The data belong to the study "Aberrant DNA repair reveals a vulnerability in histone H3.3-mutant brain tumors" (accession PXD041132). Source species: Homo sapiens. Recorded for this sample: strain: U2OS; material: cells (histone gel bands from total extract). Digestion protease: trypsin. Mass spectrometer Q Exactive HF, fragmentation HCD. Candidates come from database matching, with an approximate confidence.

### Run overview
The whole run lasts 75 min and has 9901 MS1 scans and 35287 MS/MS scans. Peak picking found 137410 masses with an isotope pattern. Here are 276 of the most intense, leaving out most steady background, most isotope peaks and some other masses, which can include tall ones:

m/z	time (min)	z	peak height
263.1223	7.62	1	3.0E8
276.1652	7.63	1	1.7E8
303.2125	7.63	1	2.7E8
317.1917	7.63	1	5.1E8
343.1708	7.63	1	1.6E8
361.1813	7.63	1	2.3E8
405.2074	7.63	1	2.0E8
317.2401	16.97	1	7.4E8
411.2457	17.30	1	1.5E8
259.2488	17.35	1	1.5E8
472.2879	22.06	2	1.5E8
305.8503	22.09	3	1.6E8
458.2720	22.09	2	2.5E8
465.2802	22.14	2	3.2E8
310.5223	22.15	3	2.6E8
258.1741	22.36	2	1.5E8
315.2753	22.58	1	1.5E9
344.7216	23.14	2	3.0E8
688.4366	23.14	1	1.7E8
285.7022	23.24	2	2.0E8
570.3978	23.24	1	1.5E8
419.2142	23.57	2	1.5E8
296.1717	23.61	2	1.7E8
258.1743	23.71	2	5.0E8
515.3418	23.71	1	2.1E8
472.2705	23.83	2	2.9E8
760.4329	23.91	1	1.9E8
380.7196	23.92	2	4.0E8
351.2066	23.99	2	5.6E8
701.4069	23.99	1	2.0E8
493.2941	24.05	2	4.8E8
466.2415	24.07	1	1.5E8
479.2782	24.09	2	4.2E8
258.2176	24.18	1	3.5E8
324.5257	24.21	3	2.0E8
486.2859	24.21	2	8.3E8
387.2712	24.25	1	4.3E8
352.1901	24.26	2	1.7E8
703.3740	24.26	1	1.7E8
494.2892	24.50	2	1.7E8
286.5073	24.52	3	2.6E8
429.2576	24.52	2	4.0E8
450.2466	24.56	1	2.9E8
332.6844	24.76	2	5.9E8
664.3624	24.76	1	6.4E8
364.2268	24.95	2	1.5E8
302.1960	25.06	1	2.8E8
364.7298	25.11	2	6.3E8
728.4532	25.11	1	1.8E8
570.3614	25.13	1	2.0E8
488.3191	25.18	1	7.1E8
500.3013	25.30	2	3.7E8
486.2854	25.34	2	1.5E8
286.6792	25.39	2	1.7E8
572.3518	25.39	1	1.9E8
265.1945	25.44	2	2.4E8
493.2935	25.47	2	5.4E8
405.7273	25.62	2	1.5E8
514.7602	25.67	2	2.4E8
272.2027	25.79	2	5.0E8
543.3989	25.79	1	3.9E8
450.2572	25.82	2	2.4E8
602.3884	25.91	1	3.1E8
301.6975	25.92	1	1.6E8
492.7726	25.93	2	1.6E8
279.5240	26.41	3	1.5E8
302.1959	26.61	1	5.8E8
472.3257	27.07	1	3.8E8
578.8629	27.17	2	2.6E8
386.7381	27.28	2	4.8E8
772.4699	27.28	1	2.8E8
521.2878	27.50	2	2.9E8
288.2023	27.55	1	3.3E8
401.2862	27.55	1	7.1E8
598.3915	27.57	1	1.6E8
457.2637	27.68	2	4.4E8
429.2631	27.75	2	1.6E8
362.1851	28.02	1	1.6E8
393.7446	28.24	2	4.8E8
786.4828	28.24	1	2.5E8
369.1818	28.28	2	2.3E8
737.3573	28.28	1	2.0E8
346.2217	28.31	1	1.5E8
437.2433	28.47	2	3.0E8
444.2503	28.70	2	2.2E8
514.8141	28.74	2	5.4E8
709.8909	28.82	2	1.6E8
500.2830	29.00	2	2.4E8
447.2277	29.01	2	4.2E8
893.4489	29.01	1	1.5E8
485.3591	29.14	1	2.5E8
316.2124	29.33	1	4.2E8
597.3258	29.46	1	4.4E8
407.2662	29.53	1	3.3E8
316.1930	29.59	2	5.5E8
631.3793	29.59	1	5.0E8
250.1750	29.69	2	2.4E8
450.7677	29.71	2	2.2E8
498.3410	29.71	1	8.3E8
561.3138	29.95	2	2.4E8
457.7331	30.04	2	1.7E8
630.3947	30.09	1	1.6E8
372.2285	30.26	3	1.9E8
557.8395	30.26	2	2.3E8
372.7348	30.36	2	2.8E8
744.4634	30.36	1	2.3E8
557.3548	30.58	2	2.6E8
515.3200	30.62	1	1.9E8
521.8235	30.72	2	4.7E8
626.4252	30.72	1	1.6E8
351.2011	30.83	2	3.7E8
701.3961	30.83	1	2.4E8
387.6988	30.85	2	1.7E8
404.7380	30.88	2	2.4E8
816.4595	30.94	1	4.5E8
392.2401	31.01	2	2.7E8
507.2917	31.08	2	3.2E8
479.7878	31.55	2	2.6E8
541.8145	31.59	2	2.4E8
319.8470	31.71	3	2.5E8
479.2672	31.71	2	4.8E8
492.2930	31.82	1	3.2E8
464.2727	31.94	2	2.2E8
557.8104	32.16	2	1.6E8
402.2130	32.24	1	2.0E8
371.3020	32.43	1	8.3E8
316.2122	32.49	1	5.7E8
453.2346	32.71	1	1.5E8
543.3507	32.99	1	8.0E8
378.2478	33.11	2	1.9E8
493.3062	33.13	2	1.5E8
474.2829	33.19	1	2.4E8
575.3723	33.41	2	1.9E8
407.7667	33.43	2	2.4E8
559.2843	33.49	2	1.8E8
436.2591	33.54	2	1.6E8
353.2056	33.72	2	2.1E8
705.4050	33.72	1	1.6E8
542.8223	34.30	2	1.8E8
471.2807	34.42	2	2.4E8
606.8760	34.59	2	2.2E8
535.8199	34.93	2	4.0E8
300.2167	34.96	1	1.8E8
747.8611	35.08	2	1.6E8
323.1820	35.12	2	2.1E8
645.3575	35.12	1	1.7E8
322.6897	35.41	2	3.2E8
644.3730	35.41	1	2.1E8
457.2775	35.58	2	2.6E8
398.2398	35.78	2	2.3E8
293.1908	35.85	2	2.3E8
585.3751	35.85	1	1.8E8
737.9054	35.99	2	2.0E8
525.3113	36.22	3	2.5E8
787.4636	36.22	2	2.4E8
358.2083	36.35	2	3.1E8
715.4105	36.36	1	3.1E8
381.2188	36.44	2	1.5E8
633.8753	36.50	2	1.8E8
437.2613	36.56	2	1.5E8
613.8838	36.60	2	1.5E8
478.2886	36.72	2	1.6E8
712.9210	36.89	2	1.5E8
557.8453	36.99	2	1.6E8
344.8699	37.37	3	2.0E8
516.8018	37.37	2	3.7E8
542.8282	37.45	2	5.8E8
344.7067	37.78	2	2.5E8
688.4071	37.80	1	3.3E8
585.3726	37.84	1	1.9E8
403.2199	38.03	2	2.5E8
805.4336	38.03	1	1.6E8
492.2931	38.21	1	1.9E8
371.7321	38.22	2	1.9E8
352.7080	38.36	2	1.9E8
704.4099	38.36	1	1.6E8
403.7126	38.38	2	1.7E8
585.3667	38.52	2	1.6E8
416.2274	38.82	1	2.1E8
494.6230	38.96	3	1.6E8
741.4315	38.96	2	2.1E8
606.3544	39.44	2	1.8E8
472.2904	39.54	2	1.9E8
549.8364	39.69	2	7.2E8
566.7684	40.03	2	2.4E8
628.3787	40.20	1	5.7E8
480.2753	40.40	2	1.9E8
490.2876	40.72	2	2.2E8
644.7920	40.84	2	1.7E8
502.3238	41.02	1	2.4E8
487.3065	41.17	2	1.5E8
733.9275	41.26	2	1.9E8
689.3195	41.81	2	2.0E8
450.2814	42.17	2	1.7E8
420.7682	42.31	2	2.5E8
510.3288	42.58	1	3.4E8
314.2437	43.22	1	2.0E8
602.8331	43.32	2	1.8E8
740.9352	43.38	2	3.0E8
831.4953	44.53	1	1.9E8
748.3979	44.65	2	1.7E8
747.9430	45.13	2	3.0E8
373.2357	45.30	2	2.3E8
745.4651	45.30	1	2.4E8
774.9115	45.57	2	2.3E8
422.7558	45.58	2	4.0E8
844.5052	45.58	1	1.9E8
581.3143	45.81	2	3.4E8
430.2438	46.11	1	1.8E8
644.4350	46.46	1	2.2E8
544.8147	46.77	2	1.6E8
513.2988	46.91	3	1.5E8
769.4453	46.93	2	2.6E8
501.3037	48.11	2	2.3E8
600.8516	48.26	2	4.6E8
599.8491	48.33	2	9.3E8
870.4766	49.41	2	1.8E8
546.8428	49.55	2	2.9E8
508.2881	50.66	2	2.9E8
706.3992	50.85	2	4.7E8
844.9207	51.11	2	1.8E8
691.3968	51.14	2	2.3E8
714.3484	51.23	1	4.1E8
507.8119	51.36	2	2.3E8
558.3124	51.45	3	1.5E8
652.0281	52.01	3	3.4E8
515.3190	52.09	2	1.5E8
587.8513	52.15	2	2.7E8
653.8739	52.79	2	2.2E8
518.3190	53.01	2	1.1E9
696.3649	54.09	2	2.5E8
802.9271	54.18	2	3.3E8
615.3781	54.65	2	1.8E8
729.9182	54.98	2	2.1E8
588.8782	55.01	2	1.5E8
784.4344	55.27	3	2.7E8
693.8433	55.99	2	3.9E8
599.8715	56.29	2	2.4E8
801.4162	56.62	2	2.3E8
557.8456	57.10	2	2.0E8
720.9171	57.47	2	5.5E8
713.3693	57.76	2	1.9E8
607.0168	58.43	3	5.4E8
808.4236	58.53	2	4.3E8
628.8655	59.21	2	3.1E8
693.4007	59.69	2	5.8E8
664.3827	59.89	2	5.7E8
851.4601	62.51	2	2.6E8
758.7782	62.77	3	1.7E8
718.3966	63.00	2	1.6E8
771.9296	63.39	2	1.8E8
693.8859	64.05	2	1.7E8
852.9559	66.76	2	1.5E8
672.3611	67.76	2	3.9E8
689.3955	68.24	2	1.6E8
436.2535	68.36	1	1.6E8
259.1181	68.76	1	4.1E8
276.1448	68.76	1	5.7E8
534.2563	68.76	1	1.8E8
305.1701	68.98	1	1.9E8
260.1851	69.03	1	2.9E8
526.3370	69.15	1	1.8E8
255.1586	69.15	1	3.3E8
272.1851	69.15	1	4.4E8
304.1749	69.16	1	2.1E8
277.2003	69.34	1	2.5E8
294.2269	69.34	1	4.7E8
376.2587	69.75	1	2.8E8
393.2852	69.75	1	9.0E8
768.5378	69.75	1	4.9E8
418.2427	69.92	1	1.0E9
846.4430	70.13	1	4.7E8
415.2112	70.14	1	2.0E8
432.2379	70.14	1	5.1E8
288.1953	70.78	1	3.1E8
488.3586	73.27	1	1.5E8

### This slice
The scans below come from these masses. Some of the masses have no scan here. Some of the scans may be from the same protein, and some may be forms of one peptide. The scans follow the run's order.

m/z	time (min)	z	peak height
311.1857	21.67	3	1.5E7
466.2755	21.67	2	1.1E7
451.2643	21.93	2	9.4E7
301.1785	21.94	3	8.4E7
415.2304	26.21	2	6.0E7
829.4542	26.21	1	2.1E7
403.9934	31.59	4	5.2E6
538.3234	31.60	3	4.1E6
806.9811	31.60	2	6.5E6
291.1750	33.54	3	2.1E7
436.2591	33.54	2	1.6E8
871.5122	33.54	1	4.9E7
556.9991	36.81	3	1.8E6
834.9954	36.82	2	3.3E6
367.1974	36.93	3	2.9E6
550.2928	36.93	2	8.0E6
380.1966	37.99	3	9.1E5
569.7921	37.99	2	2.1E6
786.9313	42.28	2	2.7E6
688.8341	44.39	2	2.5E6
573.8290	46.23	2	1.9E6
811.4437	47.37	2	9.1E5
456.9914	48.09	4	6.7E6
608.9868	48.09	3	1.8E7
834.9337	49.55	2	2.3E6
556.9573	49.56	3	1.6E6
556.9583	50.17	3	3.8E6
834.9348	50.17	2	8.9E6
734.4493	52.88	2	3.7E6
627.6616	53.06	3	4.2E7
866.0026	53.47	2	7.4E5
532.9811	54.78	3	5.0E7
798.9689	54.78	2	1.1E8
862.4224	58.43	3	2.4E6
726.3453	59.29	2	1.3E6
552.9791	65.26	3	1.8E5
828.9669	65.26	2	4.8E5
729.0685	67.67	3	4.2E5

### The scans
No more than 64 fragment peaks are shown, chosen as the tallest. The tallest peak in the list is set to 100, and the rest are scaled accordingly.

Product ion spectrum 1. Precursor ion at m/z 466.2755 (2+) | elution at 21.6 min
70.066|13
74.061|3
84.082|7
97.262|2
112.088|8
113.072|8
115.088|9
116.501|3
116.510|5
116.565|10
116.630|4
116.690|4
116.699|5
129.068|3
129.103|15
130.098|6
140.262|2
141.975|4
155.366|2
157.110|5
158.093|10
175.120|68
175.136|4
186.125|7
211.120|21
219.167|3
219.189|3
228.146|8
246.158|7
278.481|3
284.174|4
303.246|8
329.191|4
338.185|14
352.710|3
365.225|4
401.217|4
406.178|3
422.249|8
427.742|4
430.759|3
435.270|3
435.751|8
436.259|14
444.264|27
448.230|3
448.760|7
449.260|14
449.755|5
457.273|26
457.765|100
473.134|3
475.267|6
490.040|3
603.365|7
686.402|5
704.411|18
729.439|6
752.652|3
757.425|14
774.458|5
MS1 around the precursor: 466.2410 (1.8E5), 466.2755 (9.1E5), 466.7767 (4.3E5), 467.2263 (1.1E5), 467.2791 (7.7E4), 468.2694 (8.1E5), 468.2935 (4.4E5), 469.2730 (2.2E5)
Fragment ions: y1+ at 175.120; y2+ at 246.158; y4+ at 475.267; y5+ at 603.365; y6+ at 704.411; y6++ at 352.710; y7++ at 430.759; b2+ at 228.146; b3+ at 329.191; b6+ at 686.402; b7+ at 757.425; y1-H2O+ at 157.110; y1-NH3+ at 158.093; y7-NH3++ at 422.249; b2-NH3+ at 211.120; b5-H2O++ at 284.174; a7+ at 729.439; precursor-H2O++ at 457.273; precursor-NH3++ at 457.765; imm(T) at 74.061; imm(K-NH3) at 84.082; imm(R-NH3) at 112.088
Match: ARTKQTAR [99%]
Source protein: Histone H3.3 (H3-3A, P84243) (or a close relative)

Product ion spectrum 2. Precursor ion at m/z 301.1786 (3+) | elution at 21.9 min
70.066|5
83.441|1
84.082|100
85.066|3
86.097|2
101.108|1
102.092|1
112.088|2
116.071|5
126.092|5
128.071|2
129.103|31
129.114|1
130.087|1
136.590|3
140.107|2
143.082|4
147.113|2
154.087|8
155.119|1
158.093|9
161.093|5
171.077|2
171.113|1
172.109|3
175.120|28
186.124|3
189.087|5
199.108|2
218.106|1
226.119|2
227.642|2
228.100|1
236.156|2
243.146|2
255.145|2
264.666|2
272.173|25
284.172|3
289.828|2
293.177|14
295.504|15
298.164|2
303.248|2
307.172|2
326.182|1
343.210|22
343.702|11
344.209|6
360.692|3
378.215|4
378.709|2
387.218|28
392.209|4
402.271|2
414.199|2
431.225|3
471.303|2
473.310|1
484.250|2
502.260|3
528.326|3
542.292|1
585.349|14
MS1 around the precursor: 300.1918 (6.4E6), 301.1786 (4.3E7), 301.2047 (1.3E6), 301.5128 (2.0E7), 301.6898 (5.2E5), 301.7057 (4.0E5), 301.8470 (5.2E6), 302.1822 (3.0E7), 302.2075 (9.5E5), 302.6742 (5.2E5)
Fragment ions: y1+ at 175.120; y2+ at 272.173; y2++ at 136.590; y3+ at 343.210; y3++ at 172.109; y4+ at 471.303; y4++ at 236.156; y5+ at 528.326; y5++ at 264.666; y6+ at 585.349; y6++ at 293.177; y7++ at 343.702; y8++ at 387.218; b5+ at 431.225; y1-NH3+ at 158.093; y2-NH3+ at 255.145; y3-NH3+ at 326.182; y4-NH3++ at 227.642; y8-H2O++ at 378.215; b2-NH3+ at 199.108; b5-NH3+ at 414.199; b6-NH3+ at 542.292; b7-NH3++ at 307.172; a1+ at 101.108; precursor-NH3+++ at 295.504; int(ST-CO) at 161.093; int(ST-H2O) at 171.077; int(GK) at 186.124; int(ST) at 189.087; int(GGK) at 243.146; imm(P) at 70.066; imm(K-NH3) at 84.082; imm(R-NH3) at 112.088; imm(R) at 129.114
Match: KSTGGKAPR [99%]
Source protein: Histone H3.3 (H3-3A, P84243) (or a close relative)

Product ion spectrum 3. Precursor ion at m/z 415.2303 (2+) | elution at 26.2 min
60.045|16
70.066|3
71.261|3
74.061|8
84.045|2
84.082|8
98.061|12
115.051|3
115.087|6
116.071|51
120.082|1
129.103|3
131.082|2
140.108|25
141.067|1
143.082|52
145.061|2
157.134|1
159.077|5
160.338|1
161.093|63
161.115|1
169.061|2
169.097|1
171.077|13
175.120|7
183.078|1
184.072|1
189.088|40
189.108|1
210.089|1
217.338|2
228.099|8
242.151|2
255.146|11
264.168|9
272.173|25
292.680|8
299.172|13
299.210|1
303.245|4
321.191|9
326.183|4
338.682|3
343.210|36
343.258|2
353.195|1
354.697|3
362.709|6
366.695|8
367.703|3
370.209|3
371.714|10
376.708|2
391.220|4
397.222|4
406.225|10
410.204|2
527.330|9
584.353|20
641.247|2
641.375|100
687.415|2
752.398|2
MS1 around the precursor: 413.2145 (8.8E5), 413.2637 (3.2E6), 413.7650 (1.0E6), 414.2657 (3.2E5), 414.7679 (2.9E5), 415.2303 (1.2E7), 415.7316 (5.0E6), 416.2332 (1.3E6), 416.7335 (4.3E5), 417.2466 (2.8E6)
Against scan 2, the neutral mass is about 72.07 Da lighter. Shared peaks include scan 2's y1+, y2+ and y3+.
Fragment ions: y1+ at 175.120; y2+ at 272.173; y3+ at 343.210; y4+ at 527.330; y4++ at 264.168; y5+ at 584.353; y5++ at 292.680; y6+ at 641.375; y6++ at 321.191; y7++ at 371.714; b2+ at 189.088; y2-NH3+ at 255.146; y3-NH3+ at 326.183; y7-H2O++ at 362.709; b2-H2O+ at 171.077; b3-H2O+ at 228.099; a1+ at 60.045; a2+ at 161.093; precursor-H2O++ at 406.225; int(GG) at 115.051; int(TG-CO) at 131.082; int(TG-H2O) at 141.067; int(TG) at 159.077; int(AP) at 169.097; int(GK[Propionyl]) at 242.151; int(GGK[Propionyl]) at 299.172; int(GGK[Propionyl]A) at 370.209; imm(P) at 70.066; imm(T) at 74.061
Match: STGGK[Propionyl]APR [90%]
Source protein: Histone H3.3 (H3-3A, P84243) (or a close relative)

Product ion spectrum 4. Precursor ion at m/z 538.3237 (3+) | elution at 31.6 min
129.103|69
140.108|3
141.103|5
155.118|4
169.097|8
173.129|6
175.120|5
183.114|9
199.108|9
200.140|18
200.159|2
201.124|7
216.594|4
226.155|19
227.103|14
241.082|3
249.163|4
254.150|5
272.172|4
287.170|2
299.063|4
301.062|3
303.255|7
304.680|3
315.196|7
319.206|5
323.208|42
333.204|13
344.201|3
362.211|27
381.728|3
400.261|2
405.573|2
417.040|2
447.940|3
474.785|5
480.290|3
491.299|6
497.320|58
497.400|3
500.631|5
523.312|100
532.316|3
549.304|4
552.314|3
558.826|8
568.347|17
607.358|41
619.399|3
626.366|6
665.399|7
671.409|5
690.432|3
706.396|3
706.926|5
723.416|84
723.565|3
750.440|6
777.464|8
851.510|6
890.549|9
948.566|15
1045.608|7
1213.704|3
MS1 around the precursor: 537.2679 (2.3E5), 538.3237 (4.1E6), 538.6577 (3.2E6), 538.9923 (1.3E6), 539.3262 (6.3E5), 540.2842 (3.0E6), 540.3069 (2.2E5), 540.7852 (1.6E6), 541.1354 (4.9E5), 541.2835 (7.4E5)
Fragment ions: y1+ at 175.120; y2+ at 272.172; y4+ at 497.320; y4++ at 249.163; y5+ at 626.366; y6+ at 723.416; y6++ at 362.211; y7+ at 851.510; y8+ at 948.566; y8++ at 474.785; y9+ at 1045.608; y9++ at 523.312; y12+++ at 447.940; y13++ at 706.926; y14++ at 750.440; y14+++ at 500.631; b2+ at 201.124; b4+ at 400.261; b6+ at 568.347; b7+ at 665.399; b7++ at 333.204; b8++ at 381.728; b9+ at 890.549; b11++ at 558.826; b12+ at 1213.704; b12++ at 607.358; b13++ at 671.409; y5-H2O++ at 304.680; y6-NH3+ at 706.396; b2-H2O+ at 183.114; b3-H2O+ at 254.150; b5-NH3+ at 480.290; a2+ at 173.129; precursor-H2O+++ at 532.316; int(PA-CO) at 141.103; int(PA) at 169.097; int(PE-CO) at 199.108; int(AK) at 200.140; int(KP) at 226.155; int(PE) at 227.103; int(SAK) at 287.170; int(PPK) at 323.208; int(PAPPK) at 491.299; int(PPKPE) at 549.304
Match: LSAKPAPPKPEPKPR [85%] or LSAKPAPPKPEPRPK [10%]
More than one peptide fits the precursor and some of the fragments.
Source protein: High mobility group nucleosome-binding domain-containing protein 3 (HMGN3, Q15651)

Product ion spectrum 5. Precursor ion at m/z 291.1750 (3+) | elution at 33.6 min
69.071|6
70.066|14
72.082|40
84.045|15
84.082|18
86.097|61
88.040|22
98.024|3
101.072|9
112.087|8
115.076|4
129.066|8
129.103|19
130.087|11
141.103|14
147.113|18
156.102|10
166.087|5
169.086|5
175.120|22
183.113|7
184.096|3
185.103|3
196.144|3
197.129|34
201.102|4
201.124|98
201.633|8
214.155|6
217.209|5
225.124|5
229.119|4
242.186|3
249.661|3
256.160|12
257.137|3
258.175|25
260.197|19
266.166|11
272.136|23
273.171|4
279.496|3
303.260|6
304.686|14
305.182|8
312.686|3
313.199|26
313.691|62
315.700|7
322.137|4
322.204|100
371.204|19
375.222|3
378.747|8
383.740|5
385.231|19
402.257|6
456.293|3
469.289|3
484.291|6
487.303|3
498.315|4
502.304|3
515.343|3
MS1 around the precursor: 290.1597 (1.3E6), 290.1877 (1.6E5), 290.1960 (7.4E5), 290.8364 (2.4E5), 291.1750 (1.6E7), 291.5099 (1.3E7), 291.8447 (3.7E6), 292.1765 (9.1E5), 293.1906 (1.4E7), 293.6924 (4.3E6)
Fragment ions: y1+ at 175.120; y3+ at 402.257; y3++ at 201.633; y4+ at 515.343; y4++ at 258.175; y5++ at 322.204; y6++ at 378.747; b2+ at 229.119; y3-NH3+ at 385.231; y4-NH3+ at 498.315; y4-NH3++ at 249.661; y5-NH3++ at 313.691; a1+ at 88.040; a2+ at 201.124; int(QLAR) at 469.289; imm(Q-NH3) at 84.045; imm(L/I) at 86.097; imm(Q) at 101.072; imm(R-NH3) at 112.087
Match: DIQLARR [98%]
Source protein: Histone H3.3 (H3-3A, P84243) (or a close relative)

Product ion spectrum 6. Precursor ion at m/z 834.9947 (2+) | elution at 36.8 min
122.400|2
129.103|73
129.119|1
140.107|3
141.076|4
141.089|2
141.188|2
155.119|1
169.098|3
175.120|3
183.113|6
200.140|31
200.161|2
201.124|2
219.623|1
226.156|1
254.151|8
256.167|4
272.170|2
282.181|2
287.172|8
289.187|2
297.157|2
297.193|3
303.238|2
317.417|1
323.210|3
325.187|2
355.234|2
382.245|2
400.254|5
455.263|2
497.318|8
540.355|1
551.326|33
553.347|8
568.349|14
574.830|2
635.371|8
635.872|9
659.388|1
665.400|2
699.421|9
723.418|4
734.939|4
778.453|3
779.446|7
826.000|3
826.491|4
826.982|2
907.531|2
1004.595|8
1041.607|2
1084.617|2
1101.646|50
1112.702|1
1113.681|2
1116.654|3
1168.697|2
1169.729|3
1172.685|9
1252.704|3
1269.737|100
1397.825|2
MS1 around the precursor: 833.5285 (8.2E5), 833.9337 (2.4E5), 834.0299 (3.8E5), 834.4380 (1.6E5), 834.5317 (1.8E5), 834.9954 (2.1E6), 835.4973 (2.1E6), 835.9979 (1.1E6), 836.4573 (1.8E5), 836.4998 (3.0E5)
Fragment ions: none
Match: unidentified

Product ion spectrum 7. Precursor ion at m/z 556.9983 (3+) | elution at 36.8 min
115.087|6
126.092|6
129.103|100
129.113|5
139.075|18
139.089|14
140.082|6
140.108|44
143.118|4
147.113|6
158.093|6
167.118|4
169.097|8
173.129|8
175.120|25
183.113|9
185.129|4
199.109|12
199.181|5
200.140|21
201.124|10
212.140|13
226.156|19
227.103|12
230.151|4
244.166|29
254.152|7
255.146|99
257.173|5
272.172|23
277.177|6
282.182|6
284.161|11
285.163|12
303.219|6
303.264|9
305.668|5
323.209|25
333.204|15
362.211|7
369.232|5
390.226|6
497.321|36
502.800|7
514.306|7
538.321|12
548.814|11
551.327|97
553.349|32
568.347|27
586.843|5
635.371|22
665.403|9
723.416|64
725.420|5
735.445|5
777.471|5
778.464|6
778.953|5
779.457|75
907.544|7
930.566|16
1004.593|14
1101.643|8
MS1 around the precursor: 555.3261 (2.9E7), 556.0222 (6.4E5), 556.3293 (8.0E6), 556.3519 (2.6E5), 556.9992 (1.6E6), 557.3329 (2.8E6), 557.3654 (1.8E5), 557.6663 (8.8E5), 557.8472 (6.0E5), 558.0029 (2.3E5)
Compared with scan 4, this peptide measures about 56.02 Da heavier. Recurring here: scan 4's b6+, b7+, b7++, y1+, y2+, y4+, y6+ and y6++. Shifted by that mass, divided by the ion's charge: that scan's b11++ to 586.843, b12++ to 635.371, y7+ to 907.544, y8+ to 1004.593, y8++ to 502.800.
Fragment ions: y1+ at 175.120; y2+ at 272.172; y4+ at 497.321; y6+ at 723.416; y6++ at 362.211; y7+ at 907.544; y8+ at 1004.593; y8++ at 502.800; y9+ at 1101.643; y9++ at 551.327; b2+ at 201.124; b6+ at 568.347; b7+ at 665.403; b7++ at 333.204; b11++ at 586.843; b12++ at 635.371; y1-NH3+ at 158.093; y2-NH3+ at 255.146; b2-H2O+ at 183.113; b3-H2O+ at 254.152; a2+ at 173.129; a3+ at 244.166; int(PA) at 169.097; int(PE-CO) at 199.109; int(AK) at 200.140; int(KP) at 226.156; int(PE) at 227.103; int(PK[Propionyl]) at 282.182; int(PKP) at 323.209; imm(R) at 129.113
Match: LSAKPAPPK[Propionyl]PEPKPR [50%] or LSAKPAPPKPEPK[Propionyl]PR [35%]
Positional isomers that this scan does not fully resolve.
Source protein: High mobility group nucleosome-binding domain-containing protein 3 (HMGN3, Q15651)

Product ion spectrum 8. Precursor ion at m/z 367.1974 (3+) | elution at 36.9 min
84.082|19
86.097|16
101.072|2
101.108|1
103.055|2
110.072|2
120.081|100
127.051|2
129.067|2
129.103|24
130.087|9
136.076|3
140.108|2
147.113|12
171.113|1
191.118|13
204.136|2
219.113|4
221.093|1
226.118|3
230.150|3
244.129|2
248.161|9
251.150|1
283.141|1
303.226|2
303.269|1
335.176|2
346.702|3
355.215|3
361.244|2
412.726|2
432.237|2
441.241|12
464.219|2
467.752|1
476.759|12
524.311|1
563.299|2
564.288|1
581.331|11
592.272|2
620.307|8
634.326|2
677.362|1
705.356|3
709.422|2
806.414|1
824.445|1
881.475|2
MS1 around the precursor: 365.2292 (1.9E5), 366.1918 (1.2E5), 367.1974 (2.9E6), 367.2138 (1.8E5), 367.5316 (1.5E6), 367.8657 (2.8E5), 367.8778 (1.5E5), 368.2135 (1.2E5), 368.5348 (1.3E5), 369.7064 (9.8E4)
Fragment ions: y1+ at 147.113; y2+ at 248.161; y3+ at 361.244; y4+ at 524.311; y5+ at 581.331; y6+ at 709.422; y6++ at 355.215; y7+ at 824.445; y7++ at 412.726; y8+ at 881.475; y8++ at 441.241; y9++ at 476.759; b2+ at 219.113; y1-H2O+ at 129.103; y1-NH3+ at 130.087; y2-H2O+ at 230.150; y6-NH3++ at 346.702; y8-H2O++ at 432.237; y9-H2O++ at 467.752; a2+ at 191.118; int(AG-CO) at 101.072; int(AG) at 129.067; int(GY) at 221.093; int(DK) at 244.129; imm(K-NH3) at 84.082; imm(L/I) at 86.097; imm(K) at 101.108; imm(F) at 120.081; imm(Y) at 136.076
Match: FAGDKGYLTK [99%]
Source protein: Protein S100-A10 (S100A10, P60903)

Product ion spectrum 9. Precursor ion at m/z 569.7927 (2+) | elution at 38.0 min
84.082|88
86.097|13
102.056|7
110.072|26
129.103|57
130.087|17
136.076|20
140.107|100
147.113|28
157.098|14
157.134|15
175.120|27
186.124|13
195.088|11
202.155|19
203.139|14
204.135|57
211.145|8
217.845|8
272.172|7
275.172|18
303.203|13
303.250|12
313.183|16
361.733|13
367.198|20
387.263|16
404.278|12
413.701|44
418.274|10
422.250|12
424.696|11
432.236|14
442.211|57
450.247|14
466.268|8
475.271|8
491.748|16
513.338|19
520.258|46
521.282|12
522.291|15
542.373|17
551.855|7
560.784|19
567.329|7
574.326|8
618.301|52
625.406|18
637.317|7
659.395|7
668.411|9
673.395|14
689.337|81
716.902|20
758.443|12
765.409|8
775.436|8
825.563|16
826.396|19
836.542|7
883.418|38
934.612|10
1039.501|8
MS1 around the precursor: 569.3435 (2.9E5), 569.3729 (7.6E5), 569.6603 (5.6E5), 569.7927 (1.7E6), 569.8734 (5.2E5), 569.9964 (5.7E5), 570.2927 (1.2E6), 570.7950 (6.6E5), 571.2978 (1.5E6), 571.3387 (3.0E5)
Fragment ions: y1+ at 175.120; y3+ at 432.236; y5+ at 618.301; y6+ at 689.337; y7+ at 826.396; y7++ at 413.701; y8+ at 883.418; y8++ at 442.211; y9++ at 491.748; y10+ at 1039.501; y10++ at 520.258; b2+ at 157.098; b4+ at 313.183; b5+ at 450.247; b6+ at 521.282; a2+ at 129.103; a5+ at 422.250; precursor-H2O++ at 560.784; int(GH) at 195.088; imm(E) at 102.056; imm(H) at 110.072
Match: VGVGHAGEWAR [99%]
Source protein: DNA-3-methyladenine glycosylase (MPG, P29372)

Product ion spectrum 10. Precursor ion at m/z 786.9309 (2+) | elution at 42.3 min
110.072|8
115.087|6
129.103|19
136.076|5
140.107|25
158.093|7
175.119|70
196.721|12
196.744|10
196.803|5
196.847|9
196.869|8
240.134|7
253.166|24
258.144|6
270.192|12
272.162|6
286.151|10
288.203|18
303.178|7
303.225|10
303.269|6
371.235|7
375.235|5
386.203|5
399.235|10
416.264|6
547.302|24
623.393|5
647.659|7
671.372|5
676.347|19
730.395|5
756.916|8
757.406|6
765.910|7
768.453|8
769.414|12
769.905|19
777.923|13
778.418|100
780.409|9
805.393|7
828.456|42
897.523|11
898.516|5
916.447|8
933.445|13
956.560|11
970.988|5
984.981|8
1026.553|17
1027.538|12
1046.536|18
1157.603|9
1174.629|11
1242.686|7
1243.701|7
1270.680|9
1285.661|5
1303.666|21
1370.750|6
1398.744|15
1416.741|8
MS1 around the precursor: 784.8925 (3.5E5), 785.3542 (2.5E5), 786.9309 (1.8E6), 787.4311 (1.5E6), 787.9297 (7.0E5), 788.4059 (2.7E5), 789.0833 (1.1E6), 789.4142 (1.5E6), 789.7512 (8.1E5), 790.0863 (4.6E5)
Fragment ions: y1+ at 175.119; y2+ at 303.178; y3+ at 416.264; y4+ at 547.302; y5+ at 676.347; y6+ at 805.393; y7+ at 933.445; y8+ at 1046.536; y9+ at 1174.629; y10+ at 1303.666; y11++ at 730.395; b2+ at 270.192; b3+ at 399.235; b7+ at 897.523; b8+ at 1026.553; b9+ at 1157.603; b10+ at 1270.680; b11+ at 1398.744; y1-NH3+ at 158.093; y2-NH3+ at 286.151; y10-H2O+ at 1285.661; b2-NH3+ at 253.166; b5-NH3+ at 623.393; a3+ at 371.235; a10+ at 1242.686; a11+ at 1370.750; precursor-H2O++ at 777.923; precursor-NH3++ at 778.418; int(EK-H2O) at 240.134; int(EK) at 258.144
Match: LREKLQEEMLQR [99%]
Source protein: Vimentin (VIM, P08670)

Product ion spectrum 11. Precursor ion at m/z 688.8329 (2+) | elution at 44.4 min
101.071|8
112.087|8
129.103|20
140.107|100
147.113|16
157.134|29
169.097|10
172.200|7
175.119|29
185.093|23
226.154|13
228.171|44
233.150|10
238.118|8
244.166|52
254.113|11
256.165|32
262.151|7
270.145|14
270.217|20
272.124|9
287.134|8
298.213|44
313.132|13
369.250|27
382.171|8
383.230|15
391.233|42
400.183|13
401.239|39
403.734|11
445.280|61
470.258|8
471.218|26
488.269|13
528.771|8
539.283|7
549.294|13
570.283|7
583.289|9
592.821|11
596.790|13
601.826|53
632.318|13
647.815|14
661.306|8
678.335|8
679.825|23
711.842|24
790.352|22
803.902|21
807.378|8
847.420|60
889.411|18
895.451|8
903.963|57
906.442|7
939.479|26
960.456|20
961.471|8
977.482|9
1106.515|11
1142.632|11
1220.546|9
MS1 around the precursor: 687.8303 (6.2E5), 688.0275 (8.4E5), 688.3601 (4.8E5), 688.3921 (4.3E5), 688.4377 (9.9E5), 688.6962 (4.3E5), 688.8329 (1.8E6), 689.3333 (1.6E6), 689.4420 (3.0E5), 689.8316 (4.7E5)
Fragment ions: y1+ at 175.119; y2+ at 262.151; y4+ at 549.294; y5+ at 678.335; y6+ at 807.378; y7+ at 906.442; y8+ at 977.482; y10++ at 596.790; b2+ at 185.093; b3+ at 272.124; b4+ at 400.183; b5+ at 471.218; b6+ at 570.283; y5-NH3+ at 661.306; y6-NH3+ at 790.352; y7-NH3+ at 889.411; y8-NH3+ at 960.456; b3-H2O+ at 254.113; b4-H2O+ at 382.171; precursor-H2O++ at 679.825; int(ASQ) at 287.134; imm(Q) at 101.071; imm(R-NH3) at 112.087
Match: [Acetyl]-AASQAVEEMRSR [99%]
Source protein: DNA-directed RNA polymerases I and III subunit RPAC1 (POLR1C, O15160)

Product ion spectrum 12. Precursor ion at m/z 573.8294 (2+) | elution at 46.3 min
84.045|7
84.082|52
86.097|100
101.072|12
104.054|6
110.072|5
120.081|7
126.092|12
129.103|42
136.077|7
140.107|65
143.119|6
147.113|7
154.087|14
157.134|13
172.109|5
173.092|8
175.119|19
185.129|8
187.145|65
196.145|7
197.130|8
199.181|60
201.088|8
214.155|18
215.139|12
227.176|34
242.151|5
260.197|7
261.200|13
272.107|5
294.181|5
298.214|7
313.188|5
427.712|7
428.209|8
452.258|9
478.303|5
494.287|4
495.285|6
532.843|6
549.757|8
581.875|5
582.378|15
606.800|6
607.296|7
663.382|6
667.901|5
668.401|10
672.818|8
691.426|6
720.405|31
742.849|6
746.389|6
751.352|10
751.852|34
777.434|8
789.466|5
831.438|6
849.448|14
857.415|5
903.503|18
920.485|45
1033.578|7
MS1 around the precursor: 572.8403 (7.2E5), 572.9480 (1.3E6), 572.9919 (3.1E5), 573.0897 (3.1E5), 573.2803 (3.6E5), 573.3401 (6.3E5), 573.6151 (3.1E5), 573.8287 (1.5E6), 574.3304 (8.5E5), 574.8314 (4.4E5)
Fragment ions: y1+ at 147.113; y2+ at 294.181; y3+ at 478.303; y6+ at 663.382; y7+ at 720.405; y8+ at 849.448; y9+ at 920.485; y10+ at 1033.578; b2+ at 227.176; b3+ at 298.214; y1-H2O+ at 129.103; y8-H2O+ at 831.438; a2+ at 199.181; int(GAK[Propionyl]) at 313.188; imm(E-H2O) at 84.045; imm(K-NH3) at 84.082; imm(L/I) at 86.097; imm(F) at 120.081
Match: ILAEGGGAK[Propionyl]FK [90%]
Source protein: Elongation factor Tu, mitochondrial (TUFM, P49411)

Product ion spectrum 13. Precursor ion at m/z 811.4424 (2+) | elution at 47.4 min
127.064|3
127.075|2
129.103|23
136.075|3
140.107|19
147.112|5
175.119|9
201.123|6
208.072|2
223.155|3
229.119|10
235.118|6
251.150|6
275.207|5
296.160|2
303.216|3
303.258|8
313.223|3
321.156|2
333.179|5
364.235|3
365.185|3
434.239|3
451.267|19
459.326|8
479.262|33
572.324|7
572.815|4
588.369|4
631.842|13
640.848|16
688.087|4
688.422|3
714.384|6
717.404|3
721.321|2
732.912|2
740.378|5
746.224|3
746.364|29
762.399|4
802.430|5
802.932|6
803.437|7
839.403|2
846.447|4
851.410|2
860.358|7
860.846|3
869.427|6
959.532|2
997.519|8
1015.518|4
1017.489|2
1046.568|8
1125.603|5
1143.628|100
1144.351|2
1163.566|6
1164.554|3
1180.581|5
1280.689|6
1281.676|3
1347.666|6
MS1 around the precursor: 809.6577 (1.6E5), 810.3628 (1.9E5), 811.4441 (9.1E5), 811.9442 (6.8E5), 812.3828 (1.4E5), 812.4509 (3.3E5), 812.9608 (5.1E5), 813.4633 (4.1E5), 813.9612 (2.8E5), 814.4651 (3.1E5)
Fragment ions: y1+ at 147.112; y2+ at 275.207; y3+ at 459.326; y4+ at 588.369; y5+ at 717.404; y6+ at 846.447; y7+ at 959.532; y8+ at 1046.568; y9+ at 1143.628; y9++ at 572.324; y10+ at 1280.689; y10++ at 640.848; b2+ at 229.119; b4+ at 479.262; b10+ at 1163.566; b11+ at 1347.666; y1-H2O+ at 129.103; y9-H2O+ at 1125.603; y10-H2O++ at 631.842; a2+ at 201.123; a4+ at 451.267; precursor-H2O++ at 802.430; precursor-NH3++ at 802.932; int(LH-CO) at 223.155; int(HP) at 235.118; int(LH) at 251.150; int(K[Propionyl]K) at 313.223; int(LLH) at 364.235; precursor-NH3++ isotope at 803.437
Match: DLLHPSLEEEK[Propionyl]KK [85%]
Source protein: Ribosomal protein eS27-like (RPS27L, Q71UM5)

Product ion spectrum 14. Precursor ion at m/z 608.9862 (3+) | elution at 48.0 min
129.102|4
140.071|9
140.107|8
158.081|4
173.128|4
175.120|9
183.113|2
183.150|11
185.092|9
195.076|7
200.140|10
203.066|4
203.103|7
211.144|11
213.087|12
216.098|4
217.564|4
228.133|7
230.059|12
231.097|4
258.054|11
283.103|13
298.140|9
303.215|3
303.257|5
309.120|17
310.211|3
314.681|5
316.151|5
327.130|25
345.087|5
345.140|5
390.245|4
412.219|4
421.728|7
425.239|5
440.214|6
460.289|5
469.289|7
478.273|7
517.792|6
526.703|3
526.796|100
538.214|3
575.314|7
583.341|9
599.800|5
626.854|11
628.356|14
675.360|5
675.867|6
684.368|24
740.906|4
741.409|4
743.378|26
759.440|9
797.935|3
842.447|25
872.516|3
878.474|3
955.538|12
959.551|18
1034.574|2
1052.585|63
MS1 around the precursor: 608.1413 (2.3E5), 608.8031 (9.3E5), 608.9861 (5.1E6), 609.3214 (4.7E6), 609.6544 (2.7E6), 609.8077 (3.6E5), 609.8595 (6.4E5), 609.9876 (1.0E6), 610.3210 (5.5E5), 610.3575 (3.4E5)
Fragment ions: y1+ at 175.120; y2+ at 303.215; y3+ at 390.245; y5+ at 628.356; y5++ at 314.681; y6+ at 743.378; y7+ at 842.447; y7++ at 421.728; y8+ at 955.538; y8++ at 478.273; y9+ at 1052.585; y9++ at 526.796; y10++ at 583.341; y11++ at 626.854; y12++ at 684.368; y13++ at 740.906; y14++ at 797.935; b2+ at 231.097; b3+ at 345.140; y9-H2O+ at 1034.574; y9-H2O++ at 517.792; y12-H2O++ at 675.360; b2-H2O+ at 213.087; b3-H2O+ at 327.130; b4-H2O+ at 440.214; a2+ at 203.103; int(LP-CO) at 183.150; int(NL-CO) at 200.140; int(DS) at 203.066; int(LP) at 211.144; int(TN) at 216.098; int(NL) at 228.133; int(LDS-H2O) at 298.140; int(PLV) at 310.211; int(LDS) at 316.151; int(PLVD) at 425.239; y12-H2O++ isotope at 675.867; y13++ isotope at 741.409
Match: ETNLDSLPLVDTHSKR [99%]
Source protein: Vimentin (VIM, P08670)

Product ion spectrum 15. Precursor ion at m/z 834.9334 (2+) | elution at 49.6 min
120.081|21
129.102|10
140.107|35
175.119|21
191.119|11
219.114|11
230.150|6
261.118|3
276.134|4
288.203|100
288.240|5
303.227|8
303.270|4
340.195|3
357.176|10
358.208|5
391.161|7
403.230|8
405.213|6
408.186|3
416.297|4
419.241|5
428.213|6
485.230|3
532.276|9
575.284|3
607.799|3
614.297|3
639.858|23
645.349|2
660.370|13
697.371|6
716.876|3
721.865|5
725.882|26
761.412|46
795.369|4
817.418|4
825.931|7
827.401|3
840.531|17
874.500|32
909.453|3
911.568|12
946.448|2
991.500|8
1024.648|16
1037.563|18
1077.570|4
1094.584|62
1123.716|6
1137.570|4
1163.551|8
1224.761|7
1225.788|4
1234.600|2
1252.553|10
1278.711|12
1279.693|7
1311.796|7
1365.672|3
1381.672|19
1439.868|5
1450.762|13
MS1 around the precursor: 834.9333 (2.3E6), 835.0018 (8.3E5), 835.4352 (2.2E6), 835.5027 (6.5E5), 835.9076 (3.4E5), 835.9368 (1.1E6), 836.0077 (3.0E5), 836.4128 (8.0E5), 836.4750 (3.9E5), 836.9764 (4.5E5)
Relative to scan 8, the neutral mass is about 569.28 Da heavier. Shared peaks include scan 8's b2+. Moved by the same mass, divided by the ion's charge: that scan's y6+ to 1278.711 (y10+ here), y6++ to 639.858 (y10++ here), y7++ to 697.371 (y11++ here), y8+ to 1450.762 (y12+ here), y8++ to 725.882 (y12++ here).
Fragment ions: y1+ at 175.119; y2+ at 288.203; y3+ at 403.230; y4+ at 532.276; y5+ at 660.370; y6+ at 761.412; y7+ at 874.500; y8+ at 1037.563; y9+ at 1094.584; y10+ at 1278.711; y10++ at 639.858; y11++ at 697.371; y12+ at 1450.762; y12++ at 725.882; b2+ at 219.114; b3+ at 276.134; b4+ at 391.161; b5+ at 575.284; b7+ at 795.369; b12+ at 1381.672; y9-NH3+ at 1077.570; y12-H2O++ at 716.876; b6-H2O+ at 614.297; b9-H2O+ at 991.500; a2+ at 191.119; precursor-H2O++ at 825.931; int(TK) at 230.150; int(GDK[Propionyl]) at 357.176; int(K[Propionyl]GY) at 405.213; int(AGDK[Propionyl]) at 428.213; imm(F) at 120.081
Match: FAGDK[Propionyl]GYLTKEDLR [90%]
Source protein: Protein S100-A10 (S100A10, P60903)

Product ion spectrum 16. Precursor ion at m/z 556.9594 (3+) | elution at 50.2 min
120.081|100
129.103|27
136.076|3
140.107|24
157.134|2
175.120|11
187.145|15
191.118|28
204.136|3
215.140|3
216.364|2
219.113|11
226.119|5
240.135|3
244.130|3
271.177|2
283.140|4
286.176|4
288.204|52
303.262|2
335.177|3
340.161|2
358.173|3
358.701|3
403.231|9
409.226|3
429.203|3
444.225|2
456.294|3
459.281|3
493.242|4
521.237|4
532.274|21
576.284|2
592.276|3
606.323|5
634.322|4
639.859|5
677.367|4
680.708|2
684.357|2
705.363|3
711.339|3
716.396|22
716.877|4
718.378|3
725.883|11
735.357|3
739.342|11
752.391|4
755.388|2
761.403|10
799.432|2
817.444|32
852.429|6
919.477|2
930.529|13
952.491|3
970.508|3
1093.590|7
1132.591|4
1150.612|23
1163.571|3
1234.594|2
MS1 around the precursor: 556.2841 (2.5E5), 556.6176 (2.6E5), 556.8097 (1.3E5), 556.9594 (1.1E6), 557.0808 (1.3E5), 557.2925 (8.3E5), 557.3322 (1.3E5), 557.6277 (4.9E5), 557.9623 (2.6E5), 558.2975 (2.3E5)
The same neutral mass as scan 15, at another charge. A modification may sit on another residue here, which would move the fragments between the two sites. The peaks in common include scan 15's b2+, y1+, y2+, y3+, y4+, y10++ and y12++.
Fragment ions: y1+ at 175.120; y2+ at 288.204; y3+ at 403.231; y4+ at 532.274; y5+ at 716.396; y5++ at 358.701; y6+ at 817.444; y6++ at 409.226; y7+ at 930.529; y8+ at 1093.590; y9+ at 1150.612; y10++ at 639.859; y12++ at 725.883; y13++ at 761.403; b2+ at 219.113; b6+ at 576.284; b7+ at 739.342; b8+ at 852.429; y2-NH3+ at 271.177; y6-H2O+ at 799.432; y12-H2O++ at 716.877; y13-H2O++ at 752.391; a2+ at 191.118; int(LT-CO) at 187.145; int(LT) at 215.140; int(DK) at 244.130; int(TK[Propionyl]) at 286.176; int(GDKG) at 358.173; int(K[Propionyl]ED) at 429.203; imm(F) at 120.081; imm(Y) at 136.076
Match: FAGDKGYLTK[Propionyl]EDLR [90%]
Source protein: Protein S100-A10 (S100A10, P60903)

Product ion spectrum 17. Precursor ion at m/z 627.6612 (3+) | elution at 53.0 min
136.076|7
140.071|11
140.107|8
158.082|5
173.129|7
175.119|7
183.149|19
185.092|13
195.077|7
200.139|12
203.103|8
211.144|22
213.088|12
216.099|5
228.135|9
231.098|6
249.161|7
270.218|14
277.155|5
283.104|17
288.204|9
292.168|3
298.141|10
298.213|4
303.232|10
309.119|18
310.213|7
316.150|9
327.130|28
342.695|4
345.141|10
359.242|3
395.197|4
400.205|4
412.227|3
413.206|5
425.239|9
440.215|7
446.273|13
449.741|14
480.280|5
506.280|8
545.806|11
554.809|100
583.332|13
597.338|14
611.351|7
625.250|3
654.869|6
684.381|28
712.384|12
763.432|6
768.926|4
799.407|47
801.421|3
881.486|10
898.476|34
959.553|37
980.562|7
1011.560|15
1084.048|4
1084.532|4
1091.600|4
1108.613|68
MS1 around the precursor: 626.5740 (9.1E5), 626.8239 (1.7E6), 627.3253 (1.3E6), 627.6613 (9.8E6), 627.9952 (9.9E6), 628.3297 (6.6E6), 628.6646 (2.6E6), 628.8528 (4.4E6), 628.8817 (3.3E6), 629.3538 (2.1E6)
Compared with scan 14, the neutral mass is about 56.02 Da heavier. The peaks in common include scan 14's b2+, b3+ and y1+. Shifted by that mass, divided by the ion's charge: scan 14's y2+ to 359.242, y3+ to 446.273, y5+ to 684.381, y5++ to 342.695, y6+ to 799.407.
Fragment ions: y1+ at 175.119; y2+ at 359.242; y3+ at 446.273; y4+ at 583.332; y4++ at 292.168; y5+ at 684.381; y5++ at 342.695; y6+ at 799.407; y6++ at 400.205; y7+ at 898.476; y7++ at 449.741; y8+ at 1011.560; y8++ at 506.280; y9+ at 1108.613; y9++ at 554.809; y10++ at 611.351; y11++ at 654.869; y12++ at 712.384; y13++ at 768.926; b2+ at 231.098; b3+ at 345.141; y9-H2O++ at 545.806; b2-H2O+ at 213.088; b3-H2O+ at 327.130; b4-H2O+ at 440.215; a2+ at 203.103; int(LP-CO) at 183.149; int(NL-CO) at 200.139; int(LP) at 211.144; int(TN) at 216.099; int(NL) at 228.135; int(LDS-H2O) at 298.141; int(PLV) at 310.213; int(LDS) at 316.150; int(DSLP) at 413.206; int(PLVD) at 425.239
Match: ETNLDSLPLVDTHSK[Propionyl]R [90%]
Source protein: Vimentin (VIM, P08670)

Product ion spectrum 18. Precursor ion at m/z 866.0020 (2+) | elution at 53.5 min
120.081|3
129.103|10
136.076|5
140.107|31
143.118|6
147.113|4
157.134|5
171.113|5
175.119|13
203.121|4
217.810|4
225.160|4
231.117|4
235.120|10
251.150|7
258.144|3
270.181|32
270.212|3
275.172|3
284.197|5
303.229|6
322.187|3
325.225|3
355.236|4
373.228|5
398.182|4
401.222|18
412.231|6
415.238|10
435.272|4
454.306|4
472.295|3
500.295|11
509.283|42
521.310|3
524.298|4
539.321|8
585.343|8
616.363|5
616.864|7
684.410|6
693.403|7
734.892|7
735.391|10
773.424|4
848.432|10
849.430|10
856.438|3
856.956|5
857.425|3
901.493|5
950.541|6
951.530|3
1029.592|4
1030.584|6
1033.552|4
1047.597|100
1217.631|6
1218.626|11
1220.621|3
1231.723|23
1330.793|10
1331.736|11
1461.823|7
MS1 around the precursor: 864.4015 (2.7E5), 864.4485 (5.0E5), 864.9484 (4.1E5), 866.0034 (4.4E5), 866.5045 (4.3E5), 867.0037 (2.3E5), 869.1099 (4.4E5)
Fragment ions: y1+ at 147.113; y2+ at 275.172; y3+ at 412.231; y4+ at 509.283; y5+ at 693.403; y8+ at 950.541; y9+ at 1047.597; y9++ at 524.298; y10+ at 1231.723; y10++ at 616.363; y11+ at 1330.793; y12+ at 1461.823; b2+ at 171.113; b3+ at 270.181; b4+ at 401.222; b5+ at 500.295; b6+ at 684.410; y1-H2O+ at 129.103; y2-NH3+ at 258.144; y9-H2O+ at 1029.592; y9-NH3+ at 1030.584; a2+ at 143.118; a4+ at 373.228; a5+ at 472.295; int(VM-CO) at 203.121; int(VM) at 231.117; int(PH) at 235.120; int(VK[Propionyl]) at 284.197; int(MVK[Propionyl]) at 415.238; int(PGSIK[Propionyl]) at 539.321; y10++ isotope at 616.864
Match: GLVMVK[Propionyl]PGSIK[Propionyl]PHQK [90%]
Source protein: Elongation factor Tu, mitochondrial (TUFM, P49411)

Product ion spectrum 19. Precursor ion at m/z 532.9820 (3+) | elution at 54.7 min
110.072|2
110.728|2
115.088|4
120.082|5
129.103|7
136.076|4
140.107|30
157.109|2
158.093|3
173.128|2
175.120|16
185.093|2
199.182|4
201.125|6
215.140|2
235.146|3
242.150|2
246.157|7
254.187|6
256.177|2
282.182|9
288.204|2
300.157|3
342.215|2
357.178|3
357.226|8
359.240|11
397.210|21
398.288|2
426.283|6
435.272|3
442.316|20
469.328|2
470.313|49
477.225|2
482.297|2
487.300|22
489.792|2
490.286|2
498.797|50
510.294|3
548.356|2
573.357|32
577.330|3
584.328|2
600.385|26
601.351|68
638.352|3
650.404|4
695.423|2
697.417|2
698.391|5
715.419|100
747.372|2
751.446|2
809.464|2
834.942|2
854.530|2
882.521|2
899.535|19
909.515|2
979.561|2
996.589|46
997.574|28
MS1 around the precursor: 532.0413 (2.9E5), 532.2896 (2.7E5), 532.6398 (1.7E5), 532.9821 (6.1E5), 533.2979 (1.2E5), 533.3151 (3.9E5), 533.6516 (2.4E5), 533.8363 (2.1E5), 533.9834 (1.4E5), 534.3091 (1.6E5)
Fragment ions: y1+ at 175.120; y2+ at 246.157; y3+ at 359.240; y4+ at 487.300; y5+ at 600.385; y6+ at 715.419; y7+ at 899.535; y8+ at 996.589; y8++ at 498.797; b2+ at 256.177; b3+ at 357.226; b4+ at 470.313; b5+ at 601.351; b7+ at 882.521; y1-H2O+ at 157.109; y1-NH3+ at 158.093; y3-NH3+ at 342.215; y8-NH3+ at 979.561; y8-H2O++ at 489.792; y8-NH3++ at 490.286; b5-NH3+ at 584.328; a4+ at 442.316; a5+ at 573.357; a7+ at 854.530; int(VT-CO) at 173.128; int(VT) at 201.125; int(TI) at 215.140; int(IQ) at 242.150; int(PK[Propionyl]-CO) at 254.187; int(PK[Propionyl]) at 282.182; int(K[Propionyl]D) at 300.157; int(DIQ) at 357.178; int(PK[Propionyl]D) at 397.210; int(PK[Propionyl]DI) at 510.294; int(PK[Propionyl]DIQ) at 638.352
Match: RVTIMPK[Propionyl]DIQLAR [90%]
Source protein: Histone H3.3 (H3-3A, P84243) (or a close relative)

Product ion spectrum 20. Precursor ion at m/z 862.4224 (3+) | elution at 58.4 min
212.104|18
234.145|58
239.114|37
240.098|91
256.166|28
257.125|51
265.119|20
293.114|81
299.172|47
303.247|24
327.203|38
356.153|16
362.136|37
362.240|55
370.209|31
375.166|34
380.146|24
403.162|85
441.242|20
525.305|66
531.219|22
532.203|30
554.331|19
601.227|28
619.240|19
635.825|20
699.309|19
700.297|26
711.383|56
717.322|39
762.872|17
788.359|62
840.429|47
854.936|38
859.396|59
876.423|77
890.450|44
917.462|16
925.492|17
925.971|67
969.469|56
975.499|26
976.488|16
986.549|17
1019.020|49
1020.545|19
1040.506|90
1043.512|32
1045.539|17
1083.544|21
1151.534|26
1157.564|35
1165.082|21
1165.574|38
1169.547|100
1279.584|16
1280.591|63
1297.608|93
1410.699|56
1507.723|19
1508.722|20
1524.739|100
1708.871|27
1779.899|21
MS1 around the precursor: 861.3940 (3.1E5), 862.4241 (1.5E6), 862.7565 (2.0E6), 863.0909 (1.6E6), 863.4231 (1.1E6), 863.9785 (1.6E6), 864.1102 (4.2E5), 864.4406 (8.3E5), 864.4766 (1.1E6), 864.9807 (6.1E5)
Fragment ions: y2+ at 234.145; y3+ at 362.240; y4+ at 525.305; y5+ at 711.383; y6+ at 840.429; y7+ at 969.469; y8+ at 1040.506; y9+ at 1169.547; y10+ at 1297.608; y11+ at 1410.699; y12+ at 1524.739; y12++ at 762.872; y13+ at 1708.871; y13++ at 854.936; y14+ at 1779.899; y14++ at 890.450; y15++ at 925.971; y16++ at 975.499; y17++ at 1019.020; y18++ at 1083.544; y19++ at 1165.082; b2+ at 257.125; y9-H2O+ at 1151.534; y10-NH3+ at 1280.591; y12-NH3+ at 1507.723; y15-NH3++ at 917.462; b2-H2O+ at 239.114; b2-NH3+ at 240.098; b3-NH3+ at 403.162; b4-H2O+ at 531.219; b4-NH3+ at 532.203; b5-NH3+ at 619.240; b6-H2O+ at 717.322; b7-H2O+ at 788.359; b8-H2O+ at 859.396; b9-H2O+ at 1043.512; b10-H2O+ at 1157.564; b11-H2O++ at 635.825; int(AK[Propionyl]) at 256.166; int(YE-CO) at 265.119; int(YE) at 293.114; int(K[Propionyl]N) at 299.172; int(AAK[Propionyl]) at 327.203; int(YES-H2O) at 362.136; int(AK[Propionyl]N) at 370.209; int(YES) at 380.146; y19++ isotope at 1165.574; y12-NH3+ isotope at 1508.722
Match: QQYESVAAK[Propionyl]NLQEAEEWYKSK [90%]
Source protein: Vimentin (VIM, P08670)

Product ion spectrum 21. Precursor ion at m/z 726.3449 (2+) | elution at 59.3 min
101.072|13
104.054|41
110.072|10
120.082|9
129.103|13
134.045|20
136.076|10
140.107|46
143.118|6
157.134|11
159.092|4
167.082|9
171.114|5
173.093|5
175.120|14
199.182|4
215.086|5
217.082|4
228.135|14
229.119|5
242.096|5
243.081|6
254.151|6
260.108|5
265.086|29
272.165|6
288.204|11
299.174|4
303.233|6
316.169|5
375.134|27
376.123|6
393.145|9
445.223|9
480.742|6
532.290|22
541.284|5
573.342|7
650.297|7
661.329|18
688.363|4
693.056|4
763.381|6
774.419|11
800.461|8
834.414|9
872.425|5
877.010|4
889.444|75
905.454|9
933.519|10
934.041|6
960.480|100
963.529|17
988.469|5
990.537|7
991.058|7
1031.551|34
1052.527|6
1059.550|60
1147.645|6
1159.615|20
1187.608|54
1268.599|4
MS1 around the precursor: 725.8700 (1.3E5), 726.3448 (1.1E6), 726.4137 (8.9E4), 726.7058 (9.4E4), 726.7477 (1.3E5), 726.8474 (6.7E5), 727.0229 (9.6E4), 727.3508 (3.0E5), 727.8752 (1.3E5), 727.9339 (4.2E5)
Fragment ions: y1+ at 134.045; y2+ at 265.086; y3+ at 393.145; b4+ at 532.290; b5+ at 661.329; b6+ at 774.419; b7+ at 889.444; b7++ at 445.223; b8+ at 960.480; b8++ at 480.742; b9+ at 1059.550; b10+ at 1187.608; y3-H2O+ at 375.134; b7-NH3+ at 872.425; a9+ at 1031.551; a10+ at 1159.615; int(AV-CO) at 143.118; int(AV) at 171.114; int(VQ) at 228.135; int(LD) at 229.119; int(QM) at 260.108; int(AVQ) at 299.174; imm(Q) at 101.072; imm(M) at 104.054; imm(F) at 120.082
Match: RFLDELDAVQMD [99%]
Source protein: DNA-directed RNA polymerases I and III subunit RPAC1 (POLR1C, O15160)

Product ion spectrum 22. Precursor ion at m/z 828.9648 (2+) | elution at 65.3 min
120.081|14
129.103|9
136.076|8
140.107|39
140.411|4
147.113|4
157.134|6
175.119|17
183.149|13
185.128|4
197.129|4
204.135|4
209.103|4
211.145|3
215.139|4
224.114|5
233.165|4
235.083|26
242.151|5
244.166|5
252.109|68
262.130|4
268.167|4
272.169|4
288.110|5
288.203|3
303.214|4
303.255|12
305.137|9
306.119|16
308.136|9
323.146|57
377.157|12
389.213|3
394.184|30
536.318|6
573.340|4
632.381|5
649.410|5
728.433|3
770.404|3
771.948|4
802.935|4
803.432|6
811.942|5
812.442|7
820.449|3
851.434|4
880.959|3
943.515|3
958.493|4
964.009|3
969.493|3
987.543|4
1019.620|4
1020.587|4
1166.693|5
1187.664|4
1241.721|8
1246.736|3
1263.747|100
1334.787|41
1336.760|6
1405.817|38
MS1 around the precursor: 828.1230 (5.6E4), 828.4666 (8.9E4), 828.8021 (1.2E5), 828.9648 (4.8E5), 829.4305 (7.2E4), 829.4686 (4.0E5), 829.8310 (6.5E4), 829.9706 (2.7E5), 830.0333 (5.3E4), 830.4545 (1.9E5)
Fragment ions: y1+ at 175.119; y2+ at 288.203; y4+ at 536.318; y5+ at 649.410; y8+ at 1019.620; y9+ at 1166.693; y10+ at 1263.747; y10++ at 632.381; y11+ at 1334.787; y12+ at 1405.817; y13++ at 771.948; b2+ at 252.109; b3+ at 323.146; b4+ at 394.184; b2-NH3+ at 235.083; b3-H2O+ at 305.137; b3-NH3+ at 306.119; b4-NH3+ at 377.157; a2+ at 224.114; precursor-NH3++ at 820.449; int(LT-H2O) at 197.129; int(HA) at 209.103; int(LT) at 215.139; int(PFSK[Propionyl]VL) at 728.433; imm(F) at 120.081
Match: NHAAPFSK[Propionyl]VLTFLR [85%]
Source protein: Heat shock protein 105 kDa (HSPH1, Q92598)

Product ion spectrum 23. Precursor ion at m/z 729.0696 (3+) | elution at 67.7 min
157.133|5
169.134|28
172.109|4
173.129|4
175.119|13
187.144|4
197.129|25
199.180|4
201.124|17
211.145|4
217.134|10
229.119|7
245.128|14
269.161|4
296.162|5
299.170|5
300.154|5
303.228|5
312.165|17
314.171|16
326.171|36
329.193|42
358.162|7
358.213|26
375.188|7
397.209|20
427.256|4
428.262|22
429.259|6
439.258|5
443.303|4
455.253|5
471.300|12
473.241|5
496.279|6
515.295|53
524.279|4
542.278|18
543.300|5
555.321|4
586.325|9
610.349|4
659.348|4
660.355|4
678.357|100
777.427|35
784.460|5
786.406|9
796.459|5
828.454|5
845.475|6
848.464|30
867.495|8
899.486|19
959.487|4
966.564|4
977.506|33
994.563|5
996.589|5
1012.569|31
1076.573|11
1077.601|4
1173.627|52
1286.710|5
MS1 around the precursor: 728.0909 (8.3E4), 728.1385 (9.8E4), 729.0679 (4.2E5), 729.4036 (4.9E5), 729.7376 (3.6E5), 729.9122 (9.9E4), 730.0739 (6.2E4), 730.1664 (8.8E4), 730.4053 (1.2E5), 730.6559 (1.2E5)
Fragment ions: y1+ at 175.119; y3+ at 329.193; y4+ at 428.262; y5+ at 515.295; y6+ at 678.357; y7+ at 777.427; y8+ at 848.464; y9+ at 977.506; y10+ at 1076.573; y11+ at 1173.627; y12+ at 1286.710; b2+ at 229.119; b3+ at 358.162; b4+ at 542.278; b6+ at 786.406; b7+ at 899.486; b8+ at 1012.569; b9++ at 555.321; y3-NH3+ at 312.165; y9-H2O+ at 959.487; b8-H2O+ at 994.563; a2+ at 201.124; int(PV-CO) at 169.134; int(PV) at 197.129; int(LP) at 211.145; int(PF-CO) at 217.134; int(PF) at 245.128; int(EK[Propionyl]-H2O) at 296.162; int(VEA) at 300.154; int(EK[Propionyl]) at 314.171; int(PVE) at 326.171; int(PFL) at 358.213; int(PVEA) at 397.209; int(LEK[Propionyl]) at 427.256; int(LPVE) at 439.258; int(PFLL) at 471.300; int(PVEAV) at 496.279
Match: DLEK[Propionyl]PFLLPVEAVYSVPGR [90%]
Source protein: Elongation factor Tu, mitochondrial (TUFM, P49411)

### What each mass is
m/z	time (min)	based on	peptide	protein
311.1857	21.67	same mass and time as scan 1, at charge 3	ARTKQTAR	H3-3A (or a close relative)
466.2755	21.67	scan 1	ARTKQTAR	H3-3A (or a close relative)
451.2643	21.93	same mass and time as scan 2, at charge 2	KSTGGKAPR	H3-3A (or a close relative)
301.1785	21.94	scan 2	KSTGGKAPR	H3-3A (or a close relative)
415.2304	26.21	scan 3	STGGK[Propionyl]APR	H3-3A (or a close relative)
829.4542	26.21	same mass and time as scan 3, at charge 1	STGGK[Propionyl]APR	H3-3A (or a close relative)
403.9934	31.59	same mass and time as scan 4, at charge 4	LSAKPAPPKPEPKPR	HMGN3
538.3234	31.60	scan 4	LSAKPAPPKPEPKPR	HMGN3
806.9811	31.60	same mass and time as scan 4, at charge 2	LSAKPAPPKPEPKPR	HMGN3
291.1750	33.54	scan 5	DIQLARR	H3-3A (or a close relative)
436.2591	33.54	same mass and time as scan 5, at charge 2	DIQLARR	H3-3A (or a close relative)
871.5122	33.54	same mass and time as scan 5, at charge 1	DIQLARR	H3-3A (or a close relative)
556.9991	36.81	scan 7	LSAKPAPPK[Propionyl]PEPKPR (site uncertain)	HMGN3
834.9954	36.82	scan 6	unassigned	-
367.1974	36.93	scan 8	FAGDKGYLTK	S100A10
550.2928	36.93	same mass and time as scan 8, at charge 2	FAGDKGYLTK	S100A10
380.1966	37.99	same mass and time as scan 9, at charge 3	VGVGHAGEWAR	MPG
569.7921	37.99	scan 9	VGVGHAGEWAR	MPG
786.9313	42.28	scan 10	LREKLQEEMLQR	VIM
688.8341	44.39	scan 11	[Acetyl]-AASQAVEEMRSR	POLR1C
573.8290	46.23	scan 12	ILAEGGGAK[Propionyl]FK	TUFM
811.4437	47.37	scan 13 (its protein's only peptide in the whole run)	DLLHPSLEEEK[Propionyl]KK	RPS27L (rests on one peptide)
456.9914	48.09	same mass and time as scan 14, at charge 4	ETNLDSLPLVDTHSKR	VIM
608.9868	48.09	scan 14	ETNLDSLPLVDTHSKR	VIM
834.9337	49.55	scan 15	FAGDK[Propionyl]GYLTKEDLR	S100A10
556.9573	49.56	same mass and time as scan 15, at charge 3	FAGDK[Propionyl]GYLTKEDLR	S100A10
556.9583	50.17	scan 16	FAGDKGYLTK[Propionyl]EDLR	S100A10
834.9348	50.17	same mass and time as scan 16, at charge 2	FAGDKGYLTK[Propionyl]EDLR	S100A10
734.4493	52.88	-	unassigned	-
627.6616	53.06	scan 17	ETNLDSLPLVDTHSK[Propionyl]R	VIM
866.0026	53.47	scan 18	GLVMVK[Propionyl]PGSIK[Propionyl]PHQK	TUFM
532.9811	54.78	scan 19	RVTIMPK[Propionyl]DIQLAR	H3-3A (or a close relative)
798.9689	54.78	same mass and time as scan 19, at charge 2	RVTIMPK[Propionyl]DIQLAR	H3-3A (or a close relative)
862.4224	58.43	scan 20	QQYESVAAK[Propionyl]NLQEAEEWYKSK	VIM
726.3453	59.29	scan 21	RFLDELDAVQMD	POLR1C
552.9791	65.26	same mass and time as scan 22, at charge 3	NHAAPFSK[Propionyl]VLTFLR	HSPH1
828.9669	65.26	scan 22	NHAAPFSK[Propionyl]VLTFLR	HSPH1
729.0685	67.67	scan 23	DLEK[Propionyl]PFLLPVEAVYSVPGR	TUFM

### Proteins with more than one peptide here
- Scans 1, 2, 3, 5 and 19: 5 peptides of Histone H3.3 (H3-3A, P84243). These scans cover residues 2-18 and 117-130 of its 136 residues. Each could also come from a close relative.
- Scans 8, 15 and 16: 2 peptides of Protein S100-A10 (S100A10, P60903). These scans cover residues 19-32 of its 97 residues.
- Scans 10, 14, 17 and 20: 3 peptides of Vimentin (VIM, P08670). These scans cover residues 185-196, 274-294 and 425-440 of its 466 residues.
- Scans 11 and 21: 2 peptides of DNA-directed RNA polymerases I and III subunit RPAC1 (POLR1C, O15160). These scans cover residues 2-13 and 335-346 of its 346 residues.
- Scans 12, 18 and 23: 3 peptides of Elongation factor Tu, mitochondrial (TUFM, P49411). These scans cover residues 83-93, 256-274 and 340-354 of its 455 residues.